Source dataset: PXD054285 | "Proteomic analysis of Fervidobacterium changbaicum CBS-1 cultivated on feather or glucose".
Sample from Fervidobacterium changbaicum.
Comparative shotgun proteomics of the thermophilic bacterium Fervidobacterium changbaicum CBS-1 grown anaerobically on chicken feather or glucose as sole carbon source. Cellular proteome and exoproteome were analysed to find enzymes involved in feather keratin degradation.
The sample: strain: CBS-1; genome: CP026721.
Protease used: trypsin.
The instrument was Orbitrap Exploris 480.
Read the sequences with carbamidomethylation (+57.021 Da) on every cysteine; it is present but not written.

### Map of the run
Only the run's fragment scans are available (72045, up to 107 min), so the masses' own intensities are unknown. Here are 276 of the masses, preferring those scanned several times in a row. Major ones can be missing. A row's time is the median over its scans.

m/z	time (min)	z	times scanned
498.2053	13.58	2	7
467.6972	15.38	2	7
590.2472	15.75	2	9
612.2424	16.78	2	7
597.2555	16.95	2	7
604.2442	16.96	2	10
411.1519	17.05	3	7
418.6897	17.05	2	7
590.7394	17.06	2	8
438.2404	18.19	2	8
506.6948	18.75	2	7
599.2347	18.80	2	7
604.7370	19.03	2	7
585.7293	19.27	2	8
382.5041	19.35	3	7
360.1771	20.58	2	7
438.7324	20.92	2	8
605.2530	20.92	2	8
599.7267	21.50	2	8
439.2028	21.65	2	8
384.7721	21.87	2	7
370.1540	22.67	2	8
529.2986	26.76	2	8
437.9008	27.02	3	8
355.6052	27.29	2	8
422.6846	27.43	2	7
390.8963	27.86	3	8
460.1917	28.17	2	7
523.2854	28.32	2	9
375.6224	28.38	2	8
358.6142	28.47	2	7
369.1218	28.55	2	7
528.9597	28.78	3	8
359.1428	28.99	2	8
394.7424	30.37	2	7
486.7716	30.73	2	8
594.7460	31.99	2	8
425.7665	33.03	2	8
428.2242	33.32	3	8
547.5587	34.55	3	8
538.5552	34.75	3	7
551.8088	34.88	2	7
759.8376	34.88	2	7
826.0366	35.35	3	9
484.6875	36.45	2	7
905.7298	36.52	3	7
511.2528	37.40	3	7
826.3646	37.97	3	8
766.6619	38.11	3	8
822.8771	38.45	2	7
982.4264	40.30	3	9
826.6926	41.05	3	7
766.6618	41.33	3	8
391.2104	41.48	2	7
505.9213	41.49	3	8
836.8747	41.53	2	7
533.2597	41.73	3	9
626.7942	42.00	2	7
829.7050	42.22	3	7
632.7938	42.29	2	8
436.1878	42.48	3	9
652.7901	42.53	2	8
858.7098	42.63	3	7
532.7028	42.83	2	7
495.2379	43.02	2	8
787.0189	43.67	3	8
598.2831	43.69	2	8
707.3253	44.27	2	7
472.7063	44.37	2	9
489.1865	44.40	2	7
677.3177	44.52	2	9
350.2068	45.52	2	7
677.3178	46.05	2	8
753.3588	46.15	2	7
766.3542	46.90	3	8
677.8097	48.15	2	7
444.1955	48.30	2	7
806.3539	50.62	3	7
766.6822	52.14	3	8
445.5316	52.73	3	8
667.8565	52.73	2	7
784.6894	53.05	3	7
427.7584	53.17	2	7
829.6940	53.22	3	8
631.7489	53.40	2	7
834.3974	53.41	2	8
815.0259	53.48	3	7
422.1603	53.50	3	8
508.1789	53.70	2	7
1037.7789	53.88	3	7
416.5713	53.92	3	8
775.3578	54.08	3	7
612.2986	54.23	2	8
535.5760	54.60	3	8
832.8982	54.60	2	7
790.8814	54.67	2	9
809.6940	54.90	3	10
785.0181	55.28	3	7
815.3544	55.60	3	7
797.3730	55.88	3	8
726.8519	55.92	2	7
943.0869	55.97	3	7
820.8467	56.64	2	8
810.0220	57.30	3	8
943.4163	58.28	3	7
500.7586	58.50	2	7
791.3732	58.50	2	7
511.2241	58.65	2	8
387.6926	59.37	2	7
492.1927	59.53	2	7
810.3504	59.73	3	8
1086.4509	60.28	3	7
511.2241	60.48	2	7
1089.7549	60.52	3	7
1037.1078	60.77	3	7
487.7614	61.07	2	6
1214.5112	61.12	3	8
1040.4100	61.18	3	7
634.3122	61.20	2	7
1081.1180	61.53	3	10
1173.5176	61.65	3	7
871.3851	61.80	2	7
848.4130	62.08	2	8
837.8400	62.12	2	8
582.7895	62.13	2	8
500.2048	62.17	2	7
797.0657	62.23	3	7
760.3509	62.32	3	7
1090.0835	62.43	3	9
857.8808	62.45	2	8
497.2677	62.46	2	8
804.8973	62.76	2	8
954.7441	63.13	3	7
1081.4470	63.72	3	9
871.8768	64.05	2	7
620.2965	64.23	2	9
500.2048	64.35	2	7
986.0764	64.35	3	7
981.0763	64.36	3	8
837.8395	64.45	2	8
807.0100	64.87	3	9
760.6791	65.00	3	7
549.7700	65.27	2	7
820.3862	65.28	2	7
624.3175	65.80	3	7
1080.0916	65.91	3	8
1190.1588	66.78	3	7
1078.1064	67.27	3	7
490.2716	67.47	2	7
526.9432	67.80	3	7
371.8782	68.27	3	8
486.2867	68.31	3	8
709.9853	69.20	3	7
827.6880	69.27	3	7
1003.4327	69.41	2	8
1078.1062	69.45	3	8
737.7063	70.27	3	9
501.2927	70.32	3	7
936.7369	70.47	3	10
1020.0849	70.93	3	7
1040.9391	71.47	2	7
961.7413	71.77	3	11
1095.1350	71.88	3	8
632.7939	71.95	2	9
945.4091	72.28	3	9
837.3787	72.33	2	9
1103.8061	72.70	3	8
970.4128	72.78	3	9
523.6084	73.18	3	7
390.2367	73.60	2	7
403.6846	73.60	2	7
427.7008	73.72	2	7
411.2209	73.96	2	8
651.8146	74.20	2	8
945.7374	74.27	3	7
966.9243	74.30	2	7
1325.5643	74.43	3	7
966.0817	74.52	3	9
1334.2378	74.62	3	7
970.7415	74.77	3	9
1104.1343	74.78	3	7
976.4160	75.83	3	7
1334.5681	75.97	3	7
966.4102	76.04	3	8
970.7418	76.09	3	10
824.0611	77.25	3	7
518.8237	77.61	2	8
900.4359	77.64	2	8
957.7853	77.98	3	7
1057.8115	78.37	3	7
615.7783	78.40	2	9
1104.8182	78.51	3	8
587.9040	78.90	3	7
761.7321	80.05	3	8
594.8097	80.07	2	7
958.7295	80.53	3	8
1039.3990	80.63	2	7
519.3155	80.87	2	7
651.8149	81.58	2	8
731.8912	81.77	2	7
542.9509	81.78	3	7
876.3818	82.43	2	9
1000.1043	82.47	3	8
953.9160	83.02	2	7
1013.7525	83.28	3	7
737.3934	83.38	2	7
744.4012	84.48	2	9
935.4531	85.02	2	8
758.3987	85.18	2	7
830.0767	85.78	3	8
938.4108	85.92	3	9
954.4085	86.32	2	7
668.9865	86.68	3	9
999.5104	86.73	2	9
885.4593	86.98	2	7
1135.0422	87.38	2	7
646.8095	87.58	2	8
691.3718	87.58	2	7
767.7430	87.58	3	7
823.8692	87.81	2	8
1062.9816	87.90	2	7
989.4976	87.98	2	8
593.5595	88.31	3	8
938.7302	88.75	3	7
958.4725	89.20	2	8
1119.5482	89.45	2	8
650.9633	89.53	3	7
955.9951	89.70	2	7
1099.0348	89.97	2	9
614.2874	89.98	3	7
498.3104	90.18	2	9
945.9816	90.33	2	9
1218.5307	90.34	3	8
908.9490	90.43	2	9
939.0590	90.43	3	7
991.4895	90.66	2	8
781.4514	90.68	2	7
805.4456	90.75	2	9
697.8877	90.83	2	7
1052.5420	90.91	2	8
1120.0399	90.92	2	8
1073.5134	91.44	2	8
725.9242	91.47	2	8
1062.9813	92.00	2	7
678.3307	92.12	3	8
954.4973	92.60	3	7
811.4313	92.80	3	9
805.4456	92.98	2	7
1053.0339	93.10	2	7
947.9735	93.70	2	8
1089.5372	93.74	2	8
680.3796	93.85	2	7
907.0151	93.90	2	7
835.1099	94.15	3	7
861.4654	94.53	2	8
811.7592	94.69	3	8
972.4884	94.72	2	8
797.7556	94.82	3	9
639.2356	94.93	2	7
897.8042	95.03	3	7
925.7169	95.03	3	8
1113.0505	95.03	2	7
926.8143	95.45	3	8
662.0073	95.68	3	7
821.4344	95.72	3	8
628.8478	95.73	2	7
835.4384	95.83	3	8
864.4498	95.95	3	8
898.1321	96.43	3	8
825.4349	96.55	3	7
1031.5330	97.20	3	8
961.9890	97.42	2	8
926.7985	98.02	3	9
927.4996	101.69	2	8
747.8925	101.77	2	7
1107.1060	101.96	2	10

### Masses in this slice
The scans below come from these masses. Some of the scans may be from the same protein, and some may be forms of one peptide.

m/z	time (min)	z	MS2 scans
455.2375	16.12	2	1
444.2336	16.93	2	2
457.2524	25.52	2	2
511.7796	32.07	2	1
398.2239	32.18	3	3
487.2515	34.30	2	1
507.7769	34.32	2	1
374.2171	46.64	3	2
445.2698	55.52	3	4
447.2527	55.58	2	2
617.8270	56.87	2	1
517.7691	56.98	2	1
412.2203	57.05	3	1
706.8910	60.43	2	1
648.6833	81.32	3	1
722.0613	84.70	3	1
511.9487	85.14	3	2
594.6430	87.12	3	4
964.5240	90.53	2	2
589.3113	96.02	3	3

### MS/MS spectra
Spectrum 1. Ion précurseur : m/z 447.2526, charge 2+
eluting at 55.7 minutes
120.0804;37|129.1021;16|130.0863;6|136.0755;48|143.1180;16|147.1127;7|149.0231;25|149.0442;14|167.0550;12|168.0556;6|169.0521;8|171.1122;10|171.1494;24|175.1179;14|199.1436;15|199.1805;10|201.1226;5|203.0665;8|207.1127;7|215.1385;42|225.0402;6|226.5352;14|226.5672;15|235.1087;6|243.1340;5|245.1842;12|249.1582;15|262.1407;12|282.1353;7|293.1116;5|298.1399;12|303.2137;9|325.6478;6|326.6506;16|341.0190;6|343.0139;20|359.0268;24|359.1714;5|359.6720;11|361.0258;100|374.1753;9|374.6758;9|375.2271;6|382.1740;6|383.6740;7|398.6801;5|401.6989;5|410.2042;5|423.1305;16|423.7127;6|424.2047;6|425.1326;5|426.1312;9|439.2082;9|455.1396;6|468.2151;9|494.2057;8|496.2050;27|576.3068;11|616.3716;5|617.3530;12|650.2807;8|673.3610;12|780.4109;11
Putative peptide: LYELLDK (0.90)
Source protein: Phosphate butyryltransferase (CBS1_01035, A0ABX5QPS2)
Ion assignments: 136.0755 imm. Y, 129.1021 y1-H2O+, 249.1582 a2+, 617.3530 y5+, 262.1407 y2+, 780.4109 y6+, 147.1127 y1+, 375.2271 y3+, 130.0863 y1-NH3+

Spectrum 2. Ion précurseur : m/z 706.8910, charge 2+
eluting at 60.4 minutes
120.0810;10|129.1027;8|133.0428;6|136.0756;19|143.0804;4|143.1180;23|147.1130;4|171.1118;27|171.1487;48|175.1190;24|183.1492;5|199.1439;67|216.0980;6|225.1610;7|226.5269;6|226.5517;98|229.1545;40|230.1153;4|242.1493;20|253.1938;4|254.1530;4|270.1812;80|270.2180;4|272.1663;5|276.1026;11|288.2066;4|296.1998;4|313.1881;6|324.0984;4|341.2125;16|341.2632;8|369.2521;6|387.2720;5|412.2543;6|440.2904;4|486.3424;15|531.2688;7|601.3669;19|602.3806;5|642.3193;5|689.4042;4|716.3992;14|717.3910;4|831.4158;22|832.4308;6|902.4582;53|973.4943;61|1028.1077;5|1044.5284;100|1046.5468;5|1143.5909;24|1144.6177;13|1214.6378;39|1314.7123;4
Putative peptide: VVAVAAADDDVVLR (0.99)
Source protein: Phosphate butyryltransferase (CBS1_01035, A0ABX5QPS2)
Ion assignments: 1044.5284 y10+, 270.1812 b3+, 199.1439 b2+, 973.4943 y9+, 902.4582 y8+, 171.1487 a2+, 1214.6378 y12+, 171.1118 internal-VA, 175.1190 y1+, 1143.5909 y11+, 143.1180 internal-VA-CO, 831.4158 y7+, 242.1493 internal-AVA, 601.3669 y5+, 486.3424 y4+, 716.3992 y6+, 369.2521 b4+, 313.1881 internal-AVAA, 387.2720 y3+, 288.2066 y2+, 143.0804 internal-AA, 440.2904 b5+

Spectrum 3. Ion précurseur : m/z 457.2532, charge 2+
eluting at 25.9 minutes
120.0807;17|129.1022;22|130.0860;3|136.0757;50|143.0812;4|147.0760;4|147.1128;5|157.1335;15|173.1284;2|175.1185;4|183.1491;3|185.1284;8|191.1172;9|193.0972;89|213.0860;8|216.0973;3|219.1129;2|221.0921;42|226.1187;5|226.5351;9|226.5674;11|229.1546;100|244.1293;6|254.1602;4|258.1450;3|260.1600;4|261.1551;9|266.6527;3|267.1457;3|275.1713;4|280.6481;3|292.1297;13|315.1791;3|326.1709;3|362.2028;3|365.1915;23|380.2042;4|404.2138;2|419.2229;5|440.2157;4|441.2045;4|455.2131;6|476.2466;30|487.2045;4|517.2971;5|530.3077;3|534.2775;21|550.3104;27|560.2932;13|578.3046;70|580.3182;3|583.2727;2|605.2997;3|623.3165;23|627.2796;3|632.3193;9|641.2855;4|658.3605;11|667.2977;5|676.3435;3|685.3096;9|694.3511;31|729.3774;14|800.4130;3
Putative peptide: IAPDLEQK (0.90)
Source protein: Phosphate butyryltransferase (CBS1_01035, A0ABX5QPS2)
Ion assignments: 365.1915 y6++, 129.1022 y1-H2O+, 157.1335 a2+, 729.3774 y6+, 632.3193 y5+, 185.1284 b2+, 147.1128 y1+, 517.2971 y4+, 275.1713 y2+, 258.1450 y2-NH3+, 130.0860 y1-NH3+, 800.4130 y7+, 404.2138 y3+

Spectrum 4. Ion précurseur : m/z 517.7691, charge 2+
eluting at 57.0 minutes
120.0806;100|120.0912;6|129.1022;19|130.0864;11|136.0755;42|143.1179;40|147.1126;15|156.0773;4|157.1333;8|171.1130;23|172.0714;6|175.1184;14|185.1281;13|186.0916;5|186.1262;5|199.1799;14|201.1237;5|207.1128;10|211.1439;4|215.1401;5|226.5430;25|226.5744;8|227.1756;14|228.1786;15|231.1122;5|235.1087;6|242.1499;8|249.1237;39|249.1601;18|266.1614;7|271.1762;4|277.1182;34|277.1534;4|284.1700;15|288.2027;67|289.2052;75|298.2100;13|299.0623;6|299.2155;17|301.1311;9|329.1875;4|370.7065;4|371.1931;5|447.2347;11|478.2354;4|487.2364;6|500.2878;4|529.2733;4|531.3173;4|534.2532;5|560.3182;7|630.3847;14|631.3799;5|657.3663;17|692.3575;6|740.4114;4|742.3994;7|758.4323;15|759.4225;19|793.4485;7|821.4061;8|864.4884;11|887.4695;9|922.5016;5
Putative peptide: FETPLYHK (0.99)
Source protein: Phosphate butyryltransferase (CBS1_01035, A0ABX5QPS2)
Ion assignments: 120.0806 imm. F, 136.0755 imm. Y, 249.1237 a2+, 277.1182 b2+, 129.1022 y1-H2O+, 657.3663 y5+, 284.1700 y2+, 758.4323 y6+, 147.1126 y1+, 130.0864 y1-NH3+, 447.2347 y3+, 887.4695 y7+, 266.1614 y2-H2O+, 560.3182 y4+, 371.1931 y6-NH3++, 329.1875 y5++, 740.4114 y6-H2O+, 370.7065 y6-H2O++

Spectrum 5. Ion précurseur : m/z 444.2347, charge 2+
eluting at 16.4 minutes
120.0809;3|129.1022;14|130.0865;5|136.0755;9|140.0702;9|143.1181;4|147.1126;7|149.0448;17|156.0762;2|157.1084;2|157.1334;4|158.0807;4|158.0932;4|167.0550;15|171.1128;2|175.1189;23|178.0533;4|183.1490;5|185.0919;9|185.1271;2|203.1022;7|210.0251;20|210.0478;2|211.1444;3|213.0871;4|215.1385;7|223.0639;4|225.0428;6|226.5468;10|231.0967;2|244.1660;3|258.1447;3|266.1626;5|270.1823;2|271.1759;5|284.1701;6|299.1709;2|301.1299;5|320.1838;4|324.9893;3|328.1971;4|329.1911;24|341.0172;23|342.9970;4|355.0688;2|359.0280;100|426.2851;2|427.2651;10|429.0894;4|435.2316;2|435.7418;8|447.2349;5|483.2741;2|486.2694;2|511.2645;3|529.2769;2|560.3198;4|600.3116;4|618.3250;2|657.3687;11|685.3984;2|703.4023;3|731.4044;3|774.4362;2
Compared with scan 4, this peptide measures about 147.07 Da lighter. Shared peaks include that scan's y1+, y2+, y3+, y4+, y5+ and y5++.
Putative peptide: ETPLYHK (0.98)
Source protein: Phosphate butyryltransferase (CBS1_01035, A0ABX5QPS2)
Ion assignments: 329.1911 y5++, 129.1022 y1-H2O+, 657.3687 y5+, 136.0755 imm. Y, 147.1126 y1+, 203.1022 a2+, 284.1701 y2+, 447.2349 y3+, 130.0865 y1-NH3+, 266.1626 y2-H2O+, 560.3198 y4+, 213.0871 b2-H2O+, 231.0967 b2+, 435.2316 parent-H2O++

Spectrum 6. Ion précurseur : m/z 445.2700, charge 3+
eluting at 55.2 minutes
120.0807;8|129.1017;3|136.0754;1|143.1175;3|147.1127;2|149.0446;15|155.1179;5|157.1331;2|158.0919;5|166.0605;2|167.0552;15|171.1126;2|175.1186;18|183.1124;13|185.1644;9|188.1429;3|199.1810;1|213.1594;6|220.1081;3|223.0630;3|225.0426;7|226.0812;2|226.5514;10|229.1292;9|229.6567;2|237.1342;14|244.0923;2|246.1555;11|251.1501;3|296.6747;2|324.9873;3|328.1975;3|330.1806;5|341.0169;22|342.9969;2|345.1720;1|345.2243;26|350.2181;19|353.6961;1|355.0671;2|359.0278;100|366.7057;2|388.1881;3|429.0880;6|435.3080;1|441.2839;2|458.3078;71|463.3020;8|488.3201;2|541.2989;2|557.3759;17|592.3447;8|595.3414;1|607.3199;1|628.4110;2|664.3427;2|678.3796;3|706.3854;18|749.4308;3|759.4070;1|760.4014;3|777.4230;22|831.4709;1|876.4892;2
Putative peptide: VHLIENAVLVAR (0.99)
Source protein: Phosphate butyryltransferase (CBS1_01035, A0ABX5QPS2)
Ion assignments: 458.3078 y4+, 345.2243 y3+, 777.4230 b7+, 350.2181 b3+, 175.1186 y1+, 706.3854 b6+, 557.3759 y5+, 237.1342 b2+, 246.1555 y2+, 185.1644 internal-VL-CO, 229.1292 y2-NH3+, 592.3447 b5+, 463.3020 b4+, 213.1594 internal-VL, 158.0919 y1-NH3+, 760.4014 b7-NH3+, 143.1175 internal-AV-CO, 328.1975 y3-NH3+, 749.4308 a7+, 251.1501 internal-HL, 171.1126 internal-AV, 628.4110 y6+, 229.6567 y4++, 226.0812 internal-EN-H2O, 441.2839 y4-NH3+, 876.4892 b8+, 296.6747 b5++, 244.0923 internal-EN, 435.3080 a4+, 759.4070 b7-H2O+, 353.6961 b6++

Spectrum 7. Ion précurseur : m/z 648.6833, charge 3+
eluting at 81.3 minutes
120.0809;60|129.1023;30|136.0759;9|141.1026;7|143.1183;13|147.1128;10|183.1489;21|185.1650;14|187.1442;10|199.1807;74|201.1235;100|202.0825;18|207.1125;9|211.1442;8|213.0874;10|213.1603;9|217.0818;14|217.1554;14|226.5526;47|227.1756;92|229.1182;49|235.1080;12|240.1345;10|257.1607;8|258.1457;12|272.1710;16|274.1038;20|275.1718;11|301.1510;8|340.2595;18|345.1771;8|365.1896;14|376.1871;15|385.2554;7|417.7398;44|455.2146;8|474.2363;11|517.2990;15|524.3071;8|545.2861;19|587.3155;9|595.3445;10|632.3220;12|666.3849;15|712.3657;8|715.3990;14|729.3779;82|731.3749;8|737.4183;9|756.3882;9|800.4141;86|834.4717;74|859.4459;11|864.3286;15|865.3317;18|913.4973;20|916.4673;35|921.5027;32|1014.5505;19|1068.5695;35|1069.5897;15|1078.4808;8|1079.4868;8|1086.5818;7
Against scan 3, this peptide measures about 1030.54 Da heavier. Recurring here: scan 3's y1+, y2+, y4+, y5+, y6+, y6++ and y7+.
Putative peptide: LLIVTDAGM(ox)TIAPDLEQK (0.99)
Source protein: Phosphate butyryltransferase (CBS1_01035, A0ABX5QPS2)
Ion assignments: 227.1756 b2+, 800.4141 y7+, 729.3779 y6+, 199.1807 a2+, 129.1023 y1-H2O+, 913.4973 y8+, 1014.5505 y9+, 340.2595 b3+, 517.2990 y4+, 365.1896 y6++, 632.3220 y5+, 258.1457 y2-NH3+, 859.4459 y16++, 275.1718 y2+, 147.1128 y1+, 257.1607 y2-H2O+, 455.2146 internal-PDLE

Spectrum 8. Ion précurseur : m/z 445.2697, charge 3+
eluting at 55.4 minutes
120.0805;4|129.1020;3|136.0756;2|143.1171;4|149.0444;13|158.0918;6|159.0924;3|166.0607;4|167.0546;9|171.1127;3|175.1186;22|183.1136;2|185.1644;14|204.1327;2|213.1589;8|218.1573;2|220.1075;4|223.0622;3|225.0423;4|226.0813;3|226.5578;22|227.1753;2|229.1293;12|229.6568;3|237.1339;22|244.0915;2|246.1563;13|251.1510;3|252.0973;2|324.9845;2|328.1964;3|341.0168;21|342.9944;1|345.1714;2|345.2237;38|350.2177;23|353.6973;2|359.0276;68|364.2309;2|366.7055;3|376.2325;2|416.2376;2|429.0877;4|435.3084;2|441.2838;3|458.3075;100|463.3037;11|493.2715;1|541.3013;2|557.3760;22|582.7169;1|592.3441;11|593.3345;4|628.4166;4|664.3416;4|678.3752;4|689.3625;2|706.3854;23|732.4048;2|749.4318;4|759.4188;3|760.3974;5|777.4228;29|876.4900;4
Same precursor as scan 6 and at about the same time. Shared peaks include that scan's b8+, y1+, y2+, y3+, y4+, y4++, y5+ and y6+.
Putative peptide: VHLIENAVLVAR (0.99)
Source protein: Phosphate butyryltransferase (CBS1_01035, A0ABX5QPS2)
Ion assignments: 458.3075 y4+, 345.2237 y3+, 777.4228 b7+, 706.3854 b6+, 350.2177 b3+, 237.1339 b2+, 175.1186 y1+, 557.3760 y5+, 185.1644 internal-VL-CO, 246.1563 y2+, 229.1293 y2-NH3+, 592.3441 b5+, 463.3037 b4+, 213.1589 internal-VL, 158.0918 y1-NH3+, 760.3974 b7-NH3+, 749.4318 a7+, 628.4166 y6+, 876.4900 b8+, 143.1171 internal-AV-CO, 229.6568 y4++, 171.1127 internal-AV, 441.2838 y4-NH3+, 328.1964 y3-NH3+, 251.1510 internal-HL, 226.0813 internal-EN-H2O, 759.4188 b7-H2O+, 353.6973 b6++, 227.1753 internal-LI, 364.2309 internal-HLI, 689.3625 b6-NH3+, 244.0915 internal-EN, 435.3084 a4+

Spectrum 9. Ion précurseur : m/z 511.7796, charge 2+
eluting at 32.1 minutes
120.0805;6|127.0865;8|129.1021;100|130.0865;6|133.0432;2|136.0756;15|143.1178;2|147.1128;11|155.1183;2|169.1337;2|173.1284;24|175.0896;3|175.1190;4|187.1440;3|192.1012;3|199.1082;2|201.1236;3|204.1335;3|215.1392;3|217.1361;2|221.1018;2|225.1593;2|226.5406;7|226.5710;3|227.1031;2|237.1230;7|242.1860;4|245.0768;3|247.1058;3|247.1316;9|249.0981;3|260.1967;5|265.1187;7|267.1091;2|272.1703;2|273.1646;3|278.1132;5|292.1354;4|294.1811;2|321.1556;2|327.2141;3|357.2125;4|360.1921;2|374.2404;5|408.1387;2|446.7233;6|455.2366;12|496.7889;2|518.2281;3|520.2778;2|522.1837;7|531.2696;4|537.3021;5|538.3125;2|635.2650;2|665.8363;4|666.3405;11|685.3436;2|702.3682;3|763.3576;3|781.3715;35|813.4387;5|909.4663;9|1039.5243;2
Putative peptide: LKDEYNLK (0.99)
Source protein: Phosphate butyryltransferase (CBS1_01035, A0ABX5QPS2)
Ion assignments: 129.1021 y1-H2O+, 781.3715 y6+, 136.0756 imm. Y, 455.2366 y7++, 147.1128 y1+, 666.3405 y5+, 909.4663 y7+, 522.1837 internal-DEYN, 446.7233 y7-NH3++, 130.0865 y1-NH3+, 260.1967 y2+, 537.3021 y4+, 374.2404 y3+, 357.2125 b3+, 242.1860 b2+, 763.3576 b6+, 520.2778 y4-NH3+, 408.1387 internal-DEY, 225.1593 b2-NH3+

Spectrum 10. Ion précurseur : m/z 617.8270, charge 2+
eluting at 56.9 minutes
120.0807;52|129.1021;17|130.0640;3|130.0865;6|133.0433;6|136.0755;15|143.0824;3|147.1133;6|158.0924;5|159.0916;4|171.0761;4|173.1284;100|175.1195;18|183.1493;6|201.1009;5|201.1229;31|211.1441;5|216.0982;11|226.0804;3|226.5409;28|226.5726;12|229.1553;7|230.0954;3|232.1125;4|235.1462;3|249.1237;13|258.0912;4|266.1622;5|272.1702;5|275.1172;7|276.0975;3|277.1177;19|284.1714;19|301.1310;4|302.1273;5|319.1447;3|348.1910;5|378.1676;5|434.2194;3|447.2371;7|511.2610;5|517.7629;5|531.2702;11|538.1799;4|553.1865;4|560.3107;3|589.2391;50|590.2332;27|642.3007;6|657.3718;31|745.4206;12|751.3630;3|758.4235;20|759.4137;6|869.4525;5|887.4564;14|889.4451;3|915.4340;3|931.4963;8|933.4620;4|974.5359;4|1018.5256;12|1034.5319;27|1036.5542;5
Compared with scan 4, the neutral mass is about 200.12 Da heavier. Shared peaks include that scan's y1+, y2+, y3+, y4+, y5+, y6+ and y7+.
Putative peptide: SIFETPLYHK (0.99)
Source protein: Phosphate butyryltransferase (CBS1_01035, A0ABX5QPS2)
Ion assignments: 173.1284 a2+, 120.0807 imm. F, 657.3718 y5+, 201.1229 b2+, 1034.5319 y8+, 758.4235 y6+, 277.1177 internal-FE, 284.1714 y2+, 129.1021 y1-H2O+, 136.0755 imm. Y, 887.4564 y7+, 249.1237 internal-FE-CO, 447.2371 y3+, 183.1493 internal-PL-CO, 147.1133 y1+, 130.0865 y1-NH3+, 869.4525 y7-H2O+, 348.1910 b3+, 266.1622 y2-H2O+, 517.7629 y8++, 378.1676 internal-FET, 211.1441 internal-PL, 933.4620 b8-H2O+, 301.1310 internal-YH, 560.3107 y4+

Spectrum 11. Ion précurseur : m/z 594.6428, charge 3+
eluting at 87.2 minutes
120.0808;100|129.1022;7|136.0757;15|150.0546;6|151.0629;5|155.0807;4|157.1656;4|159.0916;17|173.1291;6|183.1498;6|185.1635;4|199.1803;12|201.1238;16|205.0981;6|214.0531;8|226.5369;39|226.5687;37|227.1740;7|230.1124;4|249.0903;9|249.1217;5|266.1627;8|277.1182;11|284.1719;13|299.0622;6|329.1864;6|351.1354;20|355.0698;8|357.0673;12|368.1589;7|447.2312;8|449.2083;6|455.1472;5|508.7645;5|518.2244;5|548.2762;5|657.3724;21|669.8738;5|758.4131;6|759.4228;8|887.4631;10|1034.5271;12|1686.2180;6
Compared with scan 10, the neutral mass is about 547.27 Da heavier. Shared peaks include that scan's y2+, y3+, y5+, y6+, y7+ and y8+.
Putative peptide: TM(ox)SLVSIFETPLYHK (0.99)
Source protein: Phosphate butyryltransferase (CBS1_01035, A0ABX5QPS2)
Ion assignments: 120.0808 imm. F, 657.3724 y5+, 201.1238 internal-SL, 136.0757 imm. Y, 284.1719 y2+, 1034.5271 y8+, 277.1182 internal-FE, 887.4631 y7+, 249.0903 b2+, 447.2312 y3+, 266.1627 y2-H2O+, 129.1022 y1-H2O+, 758.4131 y6+, 173.1291 internal-SL-CO, 449.2083 b4+, 329.1864 y5++, 548.2762 b5+, 249.1217 internal-FE-CO, 508.7645 y8-H2O++

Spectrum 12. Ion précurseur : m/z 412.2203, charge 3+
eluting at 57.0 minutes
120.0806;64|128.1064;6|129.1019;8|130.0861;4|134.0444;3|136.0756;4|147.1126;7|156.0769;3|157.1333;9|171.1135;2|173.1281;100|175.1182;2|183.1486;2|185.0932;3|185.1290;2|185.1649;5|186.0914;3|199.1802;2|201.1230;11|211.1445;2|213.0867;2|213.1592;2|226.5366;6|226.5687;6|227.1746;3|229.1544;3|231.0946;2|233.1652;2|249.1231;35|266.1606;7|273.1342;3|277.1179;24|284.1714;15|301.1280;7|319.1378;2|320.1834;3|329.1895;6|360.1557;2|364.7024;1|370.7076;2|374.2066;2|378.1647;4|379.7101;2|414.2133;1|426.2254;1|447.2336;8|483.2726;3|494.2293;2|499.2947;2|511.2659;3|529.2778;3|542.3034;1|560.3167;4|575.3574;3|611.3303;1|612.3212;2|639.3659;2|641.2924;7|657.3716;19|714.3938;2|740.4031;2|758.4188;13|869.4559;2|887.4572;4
The same neutral mass as scan 10, in a different charge state and at about the same time. Recurring here: scan 10's b2+, y1+, y2+, y3+, y4+, y5+, y6+ and y7+.
Putative peptide: SIFETPLYHK (0.99)
Source protein: Phosphate butyryltransferase (CBS1_01035, A0ABX5QPS2)
Ion assignments: 173.1281 a2+, 120.0806 imm. F, 249.1231 internal-FE-CO, 277.1179 internal-FE, 657.3716 y5+, 284.1714 y2+, 758.4188 y6+, 201.1230 b2+, 447.2336 y3+, 129.1019 y1-H2O+, 266.1606 y2-H2O+, 147.1126 y1+, 301.1280 internal-YH, 329.1895 y5++, 560.3167 y4+, 378.1647 internal-FET, 887.4572 y7+, 136.0756 imm. Y, 130.0861 y1-NH3+, 273.1342 internal-YH-CO, 511.2659 internal-PLYH, 183.1486 internal-PL-CO, 740.4031 y6-H2O+, 211.1445 internal-PL, 370.7076 y6-H2O++, 374.2066 internal-PLY, 869.4559 y7-H2O+, 379.7101 y6++, 360.1557 internal-FET-H2O, 414.2133 internal-LYH

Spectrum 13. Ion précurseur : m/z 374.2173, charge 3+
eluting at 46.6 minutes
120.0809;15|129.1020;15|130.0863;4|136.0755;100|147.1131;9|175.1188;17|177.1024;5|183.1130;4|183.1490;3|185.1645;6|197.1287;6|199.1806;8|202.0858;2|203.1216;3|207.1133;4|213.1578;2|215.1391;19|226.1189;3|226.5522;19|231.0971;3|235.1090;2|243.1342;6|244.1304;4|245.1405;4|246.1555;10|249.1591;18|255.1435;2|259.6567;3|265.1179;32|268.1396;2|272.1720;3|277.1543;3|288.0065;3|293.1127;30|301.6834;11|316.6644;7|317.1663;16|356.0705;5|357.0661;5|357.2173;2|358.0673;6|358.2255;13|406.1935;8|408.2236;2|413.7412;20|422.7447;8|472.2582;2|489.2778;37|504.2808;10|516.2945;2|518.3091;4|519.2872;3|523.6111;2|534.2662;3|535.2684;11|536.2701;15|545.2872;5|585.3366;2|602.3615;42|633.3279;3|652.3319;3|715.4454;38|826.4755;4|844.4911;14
Relative to scan 1, this peptide measures about 227.14 Da heavier. Shifted by that mass: that scan's y2+ to 489.2778 (y4+ here), y3+ to 602.3615 (y5+ here), y5+ to 844.4911 (y7+ here).
Putative peptide: LYELLDKAR (0.99)
Source protein: Phosphate butyryltransferase (CBS1_01035, A0ABX5QPS2)
Ion assignments: 136.0755 imm. Y, 602.3615 y5+, 715.4454 y6+, 489.2778 y4+, 265.1179 internal-YE-CO, 293.1127 internal-YE, 413.7412 y7-H2O++, 215.1391 internal-EL-CO, 249.1591 a2+, 175.1188 y1+, 844.4911 y7+, 358.2255 y6++, 301.6834 y5++, 504.2808 y8++, 246.1555 y2+, 406.1935 b3+, 422.7447 y7++, 243.1342 internal-EL, 244.1304 internal-DK, 245.1405 y4++, 826.4755 y7-H2O+, 277.1543 b2+, 519.2872 b4+, 585.3366 y5-NH3+, 472.2582 y4-NH3+

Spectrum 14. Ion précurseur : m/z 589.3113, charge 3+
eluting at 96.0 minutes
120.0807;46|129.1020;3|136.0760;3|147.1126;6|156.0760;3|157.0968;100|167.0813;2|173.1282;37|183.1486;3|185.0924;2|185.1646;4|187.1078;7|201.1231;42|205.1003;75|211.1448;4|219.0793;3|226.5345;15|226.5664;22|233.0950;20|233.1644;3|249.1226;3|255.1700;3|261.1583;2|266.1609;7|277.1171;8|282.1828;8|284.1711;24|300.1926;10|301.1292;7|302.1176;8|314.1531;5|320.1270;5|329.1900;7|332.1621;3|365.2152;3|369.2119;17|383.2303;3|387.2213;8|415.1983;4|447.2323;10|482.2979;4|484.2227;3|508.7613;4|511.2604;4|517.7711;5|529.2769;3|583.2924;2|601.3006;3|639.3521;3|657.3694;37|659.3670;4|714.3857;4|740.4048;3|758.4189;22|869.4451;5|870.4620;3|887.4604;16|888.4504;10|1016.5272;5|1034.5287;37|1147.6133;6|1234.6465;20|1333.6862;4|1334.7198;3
Compared with scan 11, the neutral mass is about 15.99 Da lighter. Recurring here: scan 11's y2+, y3+, y5+, y5++, y6+, y7+ and y8+. Moved by the same mass: scan 11's b2+ to 233.0950.
Putative peptide: TMSLVSIFETPLYHK (0.99)
Source protein: Phosphate butyryltransferase (CBS1_01035, A0ABX5QPS2)
Ion assignments: 205.1003 a2+, 120.0807 imm. F, 201.1231 internal-SL, 1034.5287 y8+, 173.1282 internal-SL-CO, 657.3694 y5+, 284.1711 y2+, 758.4189 y6+, 233.0950 b2+, 1234.6465 y10+, 887.4604 y7+, 300.1926 internal-SLV, 447.2323 y3+, 277.1171 internal-FE, 282.1828 internal-SLV-H2O, 302.1176 b3-H2O+, 387.2213 internal-SLVS, 329.1900 y5++, 266.1609 y2-H2O+, 187.1078 internal-VS, 301.1292 internal-YH, 147.1126 y1+, 1147.6133 y9+, 869.4451 y7-H2O+, 314.1531 internal-MSL-H2O, 1016.5272 y8-H2O+, 517.7711 y8++, 320.1270 b3+, 415.1983 b4-H2O+, 211.1448 internal-PL, 508.7613 y8-H2O++, 714.3857 b7-H2O+, 129.1020 y1-H2O+, 233.1644 internal-IF-CO, 601.3006 b6-H2O+, 249.1226 internal-FE-CO, 136.0760 imm. Y, 183.1486 internal-PL-CO, 740.4048 y6-H2O+, 332.1621 internal-MSL, 219.0793 internal-MS, 261.1583 internal-IF

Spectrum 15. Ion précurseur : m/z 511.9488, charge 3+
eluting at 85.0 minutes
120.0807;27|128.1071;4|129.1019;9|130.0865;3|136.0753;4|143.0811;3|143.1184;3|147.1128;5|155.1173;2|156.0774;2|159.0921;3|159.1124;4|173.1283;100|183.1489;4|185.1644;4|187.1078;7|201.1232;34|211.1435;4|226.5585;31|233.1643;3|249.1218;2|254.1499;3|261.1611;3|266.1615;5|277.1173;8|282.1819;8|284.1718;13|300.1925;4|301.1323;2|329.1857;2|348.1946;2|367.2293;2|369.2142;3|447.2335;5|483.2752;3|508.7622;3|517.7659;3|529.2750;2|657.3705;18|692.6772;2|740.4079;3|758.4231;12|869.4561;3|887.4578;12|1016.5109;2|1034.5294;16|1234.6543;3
Compared with scan 14, the neutral mass is about 232.09 Da lighter. Recurring here: that scan's y3+, y5+, y5++, y6+, y7+, y8+, y8++ and y10+.
Putative peptide: SLVSIFETPLYHK (0.99)
Source protein: Phosphate butyryltransferase (CBS1_01035, A0ABX5QPS2)
Ion assignments: 173.1283 a2+, 201.1232 b2+, 120.0807 imm. F, 657.3705 y5+, 1034.5294 y8+, 284.1718 y2+, 887.4578 y7+, 758.4231 y6+, 129.1019 y1-H2O+, 282.1819 b3-H2O+, 277.1173 internal-FE, 187.1078 internal-VS, 266.1615 y2-H2O+, 447.2335 y3+, 147.1128 y1+, 136.0753 imm. Y, 211.1435 internal-PL, 300.1925 b3+, 159.1124 internal-VS-CO, 183.1489 internal-PL-CO, 261.1611 internal-IF, 130.0865 y1-NH3+, 869.4561 y7-H2O+, 517.7659 y8++, 508.7622 y8-H2O++, 233.1643 internal-IF-CO, 1234.6543 y10+, 369.2142 b4-H2O+, 740.4079 y6-H2O+, 249.1218 internal-FE-CO, 1016.5109 y8-H2O+, 329.1857 y5++

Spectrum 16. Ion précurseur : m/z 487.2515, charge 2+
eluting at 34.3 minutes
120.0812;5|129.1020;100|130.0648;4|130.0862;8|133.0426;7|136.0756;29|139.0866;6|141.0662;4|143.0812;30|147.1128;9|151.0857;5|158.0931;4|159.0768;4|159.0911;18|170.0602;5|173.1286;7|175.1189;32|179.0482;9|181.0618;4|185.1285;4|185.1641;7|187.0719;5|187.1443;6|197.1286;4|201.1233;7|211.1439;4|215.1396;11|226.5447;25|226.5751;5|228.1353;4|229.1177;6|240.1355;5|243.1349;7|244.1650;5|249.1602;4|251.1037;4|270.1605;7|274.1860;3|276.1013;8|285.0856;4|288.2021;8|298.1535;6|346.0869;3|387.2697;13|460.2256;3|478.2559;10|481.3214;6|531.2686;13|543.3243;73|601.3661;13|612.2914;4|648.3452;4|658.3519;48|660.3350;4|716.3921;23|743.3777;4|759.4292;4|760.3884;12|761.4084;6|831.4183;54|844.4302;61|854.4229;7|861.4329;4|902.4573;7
Against scan 2, the neutral mass is about 439.28 Da lighter. The peaks in common include scan 2's y1+, y2+, y3+, y5+, y6+, y7+ and y8+.
Putative peptide: AADDDVVLR (0.99)
Source protein: Phosphate butyryltransferase (CBS1_01035, A0ABX5QPS2)
Ion assignments: 831.4183 y7+, 175.1189 y1+, 143.0812 b2+, 716.3921 y6+, 387.2697 y3+, 601.3661 y5+, 288.2021 y2+, 902.4573 y8+, 158.0931 y1-NH3+, 346.0869 internal-DDD

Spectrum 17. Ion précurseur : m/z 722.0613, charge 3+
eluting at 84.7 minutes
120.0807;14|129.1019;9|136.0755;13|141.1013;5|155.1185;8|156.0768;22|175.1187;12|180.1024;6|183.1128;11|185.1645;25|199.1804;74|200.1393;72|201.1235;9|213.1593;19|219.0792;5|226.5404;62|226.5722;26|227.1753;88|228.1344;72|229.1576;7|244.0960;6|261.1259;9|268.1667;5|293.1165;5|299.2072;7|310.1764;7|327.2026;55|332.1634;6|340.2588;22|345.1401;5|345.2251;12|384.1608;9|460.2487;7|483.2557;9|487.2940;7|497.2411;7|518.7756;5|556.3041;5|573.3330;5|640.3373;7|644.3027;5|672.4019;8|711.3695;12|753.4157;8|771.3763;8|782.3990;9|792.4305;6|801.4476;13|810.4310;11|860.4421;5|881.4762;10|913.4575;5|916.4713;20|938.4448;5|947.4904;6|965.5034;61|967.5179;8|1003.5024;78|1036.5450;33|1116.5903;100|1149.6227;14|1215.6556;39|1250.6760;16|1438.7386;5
Putative peptide: LLIVTDAGMTIAPDLEQKVH (0.99)
Source protein: Phosphate butyryltransferase (CBS1_01035, A0ABX5QPS2)
Ion assignments: 227.1753 b2+, 199.1804 a2+, 965.5034 y8+, 1036.5450 y9+, 156.0768 y1+, 340.2588 b3+, 1250.6760 y11+, 1149.6227 y10+, 711.3695 internal-PDLEQK, 483.2557 y8++, 753.4157 y6+, 640.3373 y5+, 947.4904 y8-H2O+, 518.7756 y9++, 1438.7386 y13+, 345.1401 internal-TDAG

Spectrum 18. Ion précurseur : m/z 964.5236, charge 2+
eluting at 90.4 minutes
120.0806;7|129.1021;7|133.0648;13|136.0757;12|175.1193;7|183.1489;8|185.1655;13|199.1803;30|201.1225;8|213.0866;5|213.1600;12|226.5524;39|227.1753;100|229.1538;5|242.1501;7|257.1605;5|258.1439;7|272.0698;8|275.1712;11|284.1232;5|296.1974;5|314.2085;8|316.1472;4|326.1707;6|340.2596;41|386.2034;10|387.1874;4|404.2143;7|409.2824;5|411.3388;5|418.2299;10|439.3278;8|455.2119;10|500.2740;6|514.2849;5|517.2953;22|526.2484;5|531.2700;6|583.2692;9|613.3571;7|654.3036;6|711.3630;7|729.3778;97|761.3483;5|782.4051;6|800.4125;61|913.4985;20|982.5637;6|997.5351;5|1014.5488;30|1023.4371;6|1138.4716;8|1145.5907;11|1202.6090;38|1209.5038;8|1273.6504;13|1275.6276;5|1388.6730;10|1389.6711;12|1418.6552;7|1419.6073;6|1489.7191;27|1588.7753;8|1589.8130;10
Against scan 7, the neutral mass is about 16.00 Da lighter. The peaks in common include scan 7's b2+, b3+, y2+, y4+, y6+, y7+, y8+ and y9+.
Putative peptide: LLIVTDAGMTIAPDLEQK (0.99)
Source protein: Phosphate butyryltransferase (CBS1_01035, A0ABX5QPS2)
Ion assignments: 227.1753 b2+, 729.3778 y6+, 800.4125 y7+, 340.2596 b3+, 1202.6090 y11+, 1014.5488 y9+, 199.1803 a2+, 1489.7191 y14+, 517.2953 y4+, 913.4985 y8+, 185.1655 internal-IV-CO, 1273.6504 y12+, 213.1600 internal-IV, 1389.6711 y13+ M+1, 1145.5907 y10+, 275.1712 y2+, 386.2034 y3-H2O+, 455.2119 internal-PDLE, 1388.6730 y13+, 583.2692 internal-PDLEQ, 439.3278 b4+, 201.1225 internal-VT, 1588.7753 y15+, 314.2085 internal-IVT, 129.1021 y1-H2O+, 258.1439 y2-NH3+, 404.2143 y3+, 711.3630 y6-H2O+, 500.2740 y4-NH3+, 782.4051 y7-H2O+, 326.1707 internal-PDL, 296.1974 internal-IVT-H2O, 997.5351 b10-H2O+, 213.0866 internal-PD, 257.1605 y2-H2O+, 284.1232 internal-APD, 387.1874 y3-NH3+

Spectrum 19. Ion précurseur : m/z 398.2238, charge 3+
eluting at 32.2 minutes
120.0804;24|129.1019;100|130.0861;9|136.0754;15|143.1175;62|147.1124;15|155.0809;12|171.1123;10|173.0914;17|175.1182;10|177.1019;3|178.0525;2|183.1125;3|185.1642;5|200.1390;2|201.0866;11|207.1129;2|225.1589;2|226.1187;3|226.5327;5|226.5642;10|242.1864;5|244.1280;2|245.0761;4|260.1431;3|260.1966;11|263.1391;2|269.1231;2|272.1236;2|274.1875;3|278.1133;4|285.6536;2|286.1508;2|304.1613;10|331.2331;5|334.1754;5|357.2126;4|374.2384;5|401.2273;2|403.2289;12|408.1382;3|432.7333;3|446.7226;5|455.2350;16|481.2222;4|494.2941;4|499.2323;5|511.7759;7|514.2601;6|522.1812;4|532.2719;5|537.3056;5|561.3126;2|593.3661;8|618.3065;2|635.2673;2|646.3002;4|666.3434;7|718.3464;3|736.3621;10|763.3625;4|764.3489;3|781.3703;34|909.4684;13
Against scan 9, this peptide measures about 170.10 Da heavier. The peaks in common include that scan's y1+, y2+, y3+, y4+, y5+, y6+, y7+ and y7++.
Putative peptide: AVLKDEYNLK (0.99)
Source protein: Phosphate butyryltransferase (CBS1_01035, A0ABX5QPS2)
Ion assignments: 129.1019 y1-H2O+, 143.1175 a2+, 781.3703 y6+, 455.2350 y7++, 136.0754 imm. Y, 147.1124 y1+, 909.4684 y7+, 260.1966 y2+, 171.1123 b2+, 130.0861 y1-NH3+, 511.7759 y8++, 666.3434 y5+, 537.3056 y4+, 374.2384 y3+, 446.7226 y7-NH3++, 242.1864 y2-H2O+, 357.2126 y3-NH3+, 763.3625 y6-H2O+, 522.1812 internal-DEYN, 278.1133 internal-YN, 245.0761 internal-DE, 408.1382 internal-DEY, 764.3489 y6-NH3+, 244.1280 internal-KD, 561.3126 y9++

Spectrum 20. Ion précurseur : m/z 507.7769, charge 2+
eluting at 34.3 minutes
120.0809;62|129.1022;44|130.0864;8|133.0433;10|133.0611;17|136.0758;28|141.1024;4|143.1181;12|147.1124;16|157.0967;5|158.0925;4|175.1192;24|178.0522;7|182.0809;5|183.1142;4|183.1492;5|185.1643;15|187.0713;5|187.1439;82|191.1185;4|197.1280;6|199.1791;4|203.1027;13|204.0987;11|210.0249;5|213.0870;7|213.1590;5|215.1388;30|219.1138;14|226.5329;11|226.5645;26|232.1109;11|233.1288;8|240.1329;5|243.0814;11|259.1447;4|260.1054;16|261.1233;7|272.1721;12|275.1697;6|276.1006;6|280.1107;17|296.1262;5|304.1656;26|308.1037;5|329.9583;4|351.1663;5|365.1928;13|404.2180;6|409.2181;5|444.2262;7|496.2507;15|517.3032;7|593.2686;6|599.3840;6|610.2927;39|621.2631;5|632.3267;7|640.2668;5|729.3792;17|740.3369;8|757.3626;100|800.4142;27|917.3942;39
Relative to scan 3, this peptide measures about 101.05 Da heavier. The peaks in common include that scan's y1+, y2+, y3+, y4+, y5+, y6+, y6++ and y7+.
Putative peptide: TIAPDLEQK (0.99)
Source protein: Phosphate butyryltransferase (CBS1_01035, A0ABX5QPS2)
Ion assignments: 187.1439 a2+, 129.1022 y1-H2O+, 215.1388 b2+, 800.4142 y7+, 729.3792 y6+, 147.1124 y1+, 365.1928 y6++, 130.0864 y1-NH3+, 517.3032 y4+, 632.3267 y5+, 197.1280 b2-H2O+, 275.1697 y2+, 404.2180 y3+

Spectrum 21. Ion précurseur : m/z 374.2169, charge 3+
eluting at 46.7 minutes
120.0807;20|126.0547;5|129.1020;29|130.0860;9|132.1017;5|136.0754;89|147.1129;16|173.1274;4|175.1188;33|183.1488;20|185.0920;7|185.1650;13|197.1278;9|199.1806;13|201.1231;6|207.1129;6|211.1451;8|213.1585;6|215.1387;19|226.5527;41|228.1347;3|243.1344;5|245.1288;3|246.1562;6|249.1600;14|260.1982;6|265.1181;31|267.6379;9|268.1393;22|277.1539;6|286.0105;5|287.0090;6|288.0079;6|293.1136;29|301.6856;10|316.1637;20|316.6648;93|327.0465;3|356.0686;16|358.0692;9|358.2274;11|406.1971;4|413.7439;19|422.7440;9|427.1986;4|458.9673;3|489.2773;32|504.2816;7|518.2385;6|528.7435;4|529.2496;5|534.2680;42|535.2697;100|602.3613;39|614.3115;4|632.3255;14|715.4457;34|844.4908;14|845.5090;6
Same precursor as scan 13 and at about the same time. Recurring here: that scan's y4+, y5+, y5++, y6+, y6++, y7+, y7++ and y8++.
Putative peptide: LYELLDKAR (0.99)
Source protein: Phosphate butyryltransferase (CBS1_01035, A0ABX5QPS2)
Ion assignments: 136.0754 imm. Y, 602.3613 y5+, 715.4457 y6+, 175.1188 y1+, 489.2773 y4+, 413.7439 y7-H2O++, 249.1600 a2+, 844.4908 y7+, 358.2274 y6++, 301.6856 y5++, 422.7440 y7++, 504.2816 y8++, 246.1562 y2+, 277.1539 b2+, 406.1971 b3+

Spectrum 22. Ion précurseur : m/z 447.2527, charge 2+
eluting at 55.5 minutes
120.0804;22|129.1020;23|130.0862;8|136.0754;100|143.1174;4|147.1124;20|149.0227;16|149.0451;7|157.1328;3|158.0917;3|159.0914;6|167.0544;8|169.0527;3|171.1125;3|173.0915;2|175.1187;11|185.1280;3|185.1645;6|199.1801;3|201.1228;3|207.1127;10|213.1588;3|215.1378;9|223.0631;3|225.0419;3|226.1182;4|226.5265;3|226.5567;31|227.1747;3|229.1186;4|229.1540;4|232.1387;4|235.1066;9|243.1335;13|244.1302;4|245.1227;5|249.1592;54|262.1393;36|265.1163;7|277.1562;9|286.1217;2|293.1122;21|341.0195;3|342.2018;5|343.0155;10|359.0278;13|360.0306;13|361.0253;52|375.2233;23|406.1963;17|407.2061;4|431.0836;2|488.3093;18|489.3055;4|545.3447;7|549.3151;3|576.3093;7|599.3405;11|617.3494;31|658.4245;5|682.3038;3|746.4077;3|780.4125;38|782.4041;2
Same precursor as scan 1 and at about the same time. Recurring here: scan 1's y1+, y2+, y3+, y5+ and y6+.
Putative peptide: LYELLDK (0.99)
Source protein: Phosphate butyryltransferase (CBS1_01035, A0ABX5QPS2)
Ion assignments: 136.0754 imm. Y, 249.1592 a2+, 780.4125 y6+, 262.1393 y2+, 617.3494 y5+, 129.1020 y1-H2O+, 375.2233 y3+, 293.1122 internal-YE, 147.1124 y1+, 488.3093 y4+, 406.1963 b3+, 243.1335 internal-EL, 599.3405 y5-H2O+, 215.1378 internal-EL-CO, 277.1562 b2+, 130.0862 y1-NH3+, 265.1163 internal-YE-CO, 342.2018 internal-LLD, 244.1302 y2-H2O+, 229.1186 internal-LD, 199.1801 internal-LL-CO, 227.1747 internal-LL, 201.1228 internal-LD-CO

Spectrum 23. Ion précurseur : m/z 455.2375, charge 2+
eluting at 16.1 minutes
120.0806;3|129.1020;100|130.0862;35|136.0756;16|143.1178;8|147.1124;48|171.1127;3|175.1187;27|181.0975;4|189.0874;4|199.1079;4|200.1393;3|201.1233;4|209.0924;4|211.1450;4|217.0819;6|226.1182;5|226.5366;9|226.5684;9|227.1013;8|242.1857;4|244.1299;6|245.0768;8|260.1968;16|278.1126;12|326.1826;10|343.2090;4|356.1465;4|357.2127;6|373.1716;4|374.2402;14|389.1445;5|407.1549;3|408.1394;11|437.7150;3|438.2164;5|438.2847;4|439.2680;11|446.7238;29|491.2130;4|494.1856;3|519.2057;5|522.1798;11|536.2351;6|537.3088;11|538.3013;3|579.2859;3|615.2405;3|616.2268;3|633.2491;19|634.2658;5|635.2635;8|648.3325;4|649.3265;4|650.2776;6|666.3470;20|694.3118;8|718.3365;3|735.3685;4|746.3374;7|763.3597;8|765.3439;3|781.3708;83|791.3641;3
Against scan 9, this peptide measures about 113.08 Da lighter. Shared peaks include scan 9's y1+, y2+, y3+, y4+, y5+ and y6+. Shifted by that mass: that scan's b3+ to 244.1299 (b2+ here), b6+ to 650.2776 (b5+ here).
Putative peptide: KDEYNLK (0.99)
Source protein: Phosphate butyryltransferase (CBS1_01035, A0ABX5QPS2)
Ion assignments: 129.1020 y1-H2O+, 781.3708 y6+, 147.1124 y1+, 130.0862 y1-NH3+, 446.7238 parent-NH3++, 666.3470 y5+, 633.2491 b5-NH3+, 136.0756 imm. Y, 260.1968 y2+, 374.2402 y3+, 278.1126 internal-YN, 537.3088 y4+, 408.1394 internal-DEY, 522.1798 internal-DEYN, 227.1013 b2-NH3+, 245.0768 internal-DE, 763.3597 b6+, 746.3374 b6-NH3+, 357.2127 y3-NH3+, 244.1299 b2+, 650.2776 b5+, 536.2351 b4+, 217.0819 internal-DE-CO, 519.2057 b4-NH3+, 389.1445 internal-EYN-H2O, 226.1182 b2-H2O+, 356.1465 b3-NH3+, 648.3325 y5-H2O+, 373.1716 b3+, 735.3685 a6+, 242.1857 y2-H2O+, 649.3265 y5-NH3+, 407.1549 internal-EYN

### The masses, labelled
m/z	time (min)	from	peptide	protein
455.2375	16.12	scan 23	KDEYNLK	Phosphate butyryltransferase (A0ABX5QPS2)
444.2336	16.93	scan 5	ETPLYHK	Phosphate butyryltransferase (A0ABX5QPS2)
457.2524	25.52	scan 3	IAPDLEQK	Phosphate butyryltransferase (A0ABX5QPS2)
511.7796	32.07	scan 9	LKDEYNLK	Phosphate butyryltransferase (A0ABX5QPS2)
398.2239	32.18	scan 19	AVLKDEYNLK	Phosphate butyryltransferase (A0ABX5QPS2)
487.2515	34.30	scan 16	AADDDVVLR	Phosphate butyryltransferase (A0ABX5QPS2)
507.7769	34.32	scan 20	TIAPDLEQK	Phosphate butyryltransferase (A0ABX5QPS2)
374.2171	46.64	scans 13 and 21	LYELLDKAR	Phosphate butyryltransferase (A0ABX5QPS2)
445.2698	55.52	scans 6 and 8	VHLIENAVLVAR	Phosphate butyryltransferase (A0ABX5QPS2)
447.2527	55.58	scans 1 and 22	LYELLDK	Phosphate butyryltransferase (A0ABX5QPS2)
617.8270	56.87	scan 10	SIFETPLYHK	Phosphate butyryltransferase (A0ABX5QPS2)
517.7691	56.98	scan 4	FETPLYHK	Phosphate butyryltransferase (A0ABX5QPS2)
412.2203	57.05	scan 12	SIFETPLYHK	Phosphate butyryltransferase (A0ABX5QPS2)
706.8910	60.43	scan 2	VVAVAAADDDVVLR	Phosphate butyryltransferase (A0ABX5QPS2)
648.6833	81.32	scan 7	LLIVTDAGM(ox)TIAPDLEQK	Phosphate butyryltransferase (A0ABX5QPS2)
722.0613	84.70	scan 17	LLIVTDAGMTIAPDLEQKVH	Phosphate butyryltransferase (A0ABX5QPS2)
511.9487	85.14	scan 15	SLVSIFETPLYHK	Phosphate butyryltransferase (A0ABX5QPS2)
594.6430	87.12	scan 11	TM(ox)SLVSIFETPLYHK	Phosphate butyryltransferase (A0ABX5QPS2)
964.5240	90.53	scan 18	LLIVTDAGMTIAPDLEQK	Phosphate butyryltransferase (A0ABX5QPS2)
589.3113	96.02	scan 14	TMSLVSIFETPLYHK	Phosphate butyryltransferase (A0ABX5QPS2)

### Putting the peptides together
- Scans 1, 2, 3, 4, 5, 6, 7, 8, 9, 10, 11, 12, 13, 14, 15, 16, 17, 18, 19, 20, 21, 22 and 23: 17 peptides of Phosphate butyryltransferase (CBS1_01035, A0ABX5QPS2). These scans cover residues 4-12, 18-31, 104-113 and 117-161 of its 296 residues.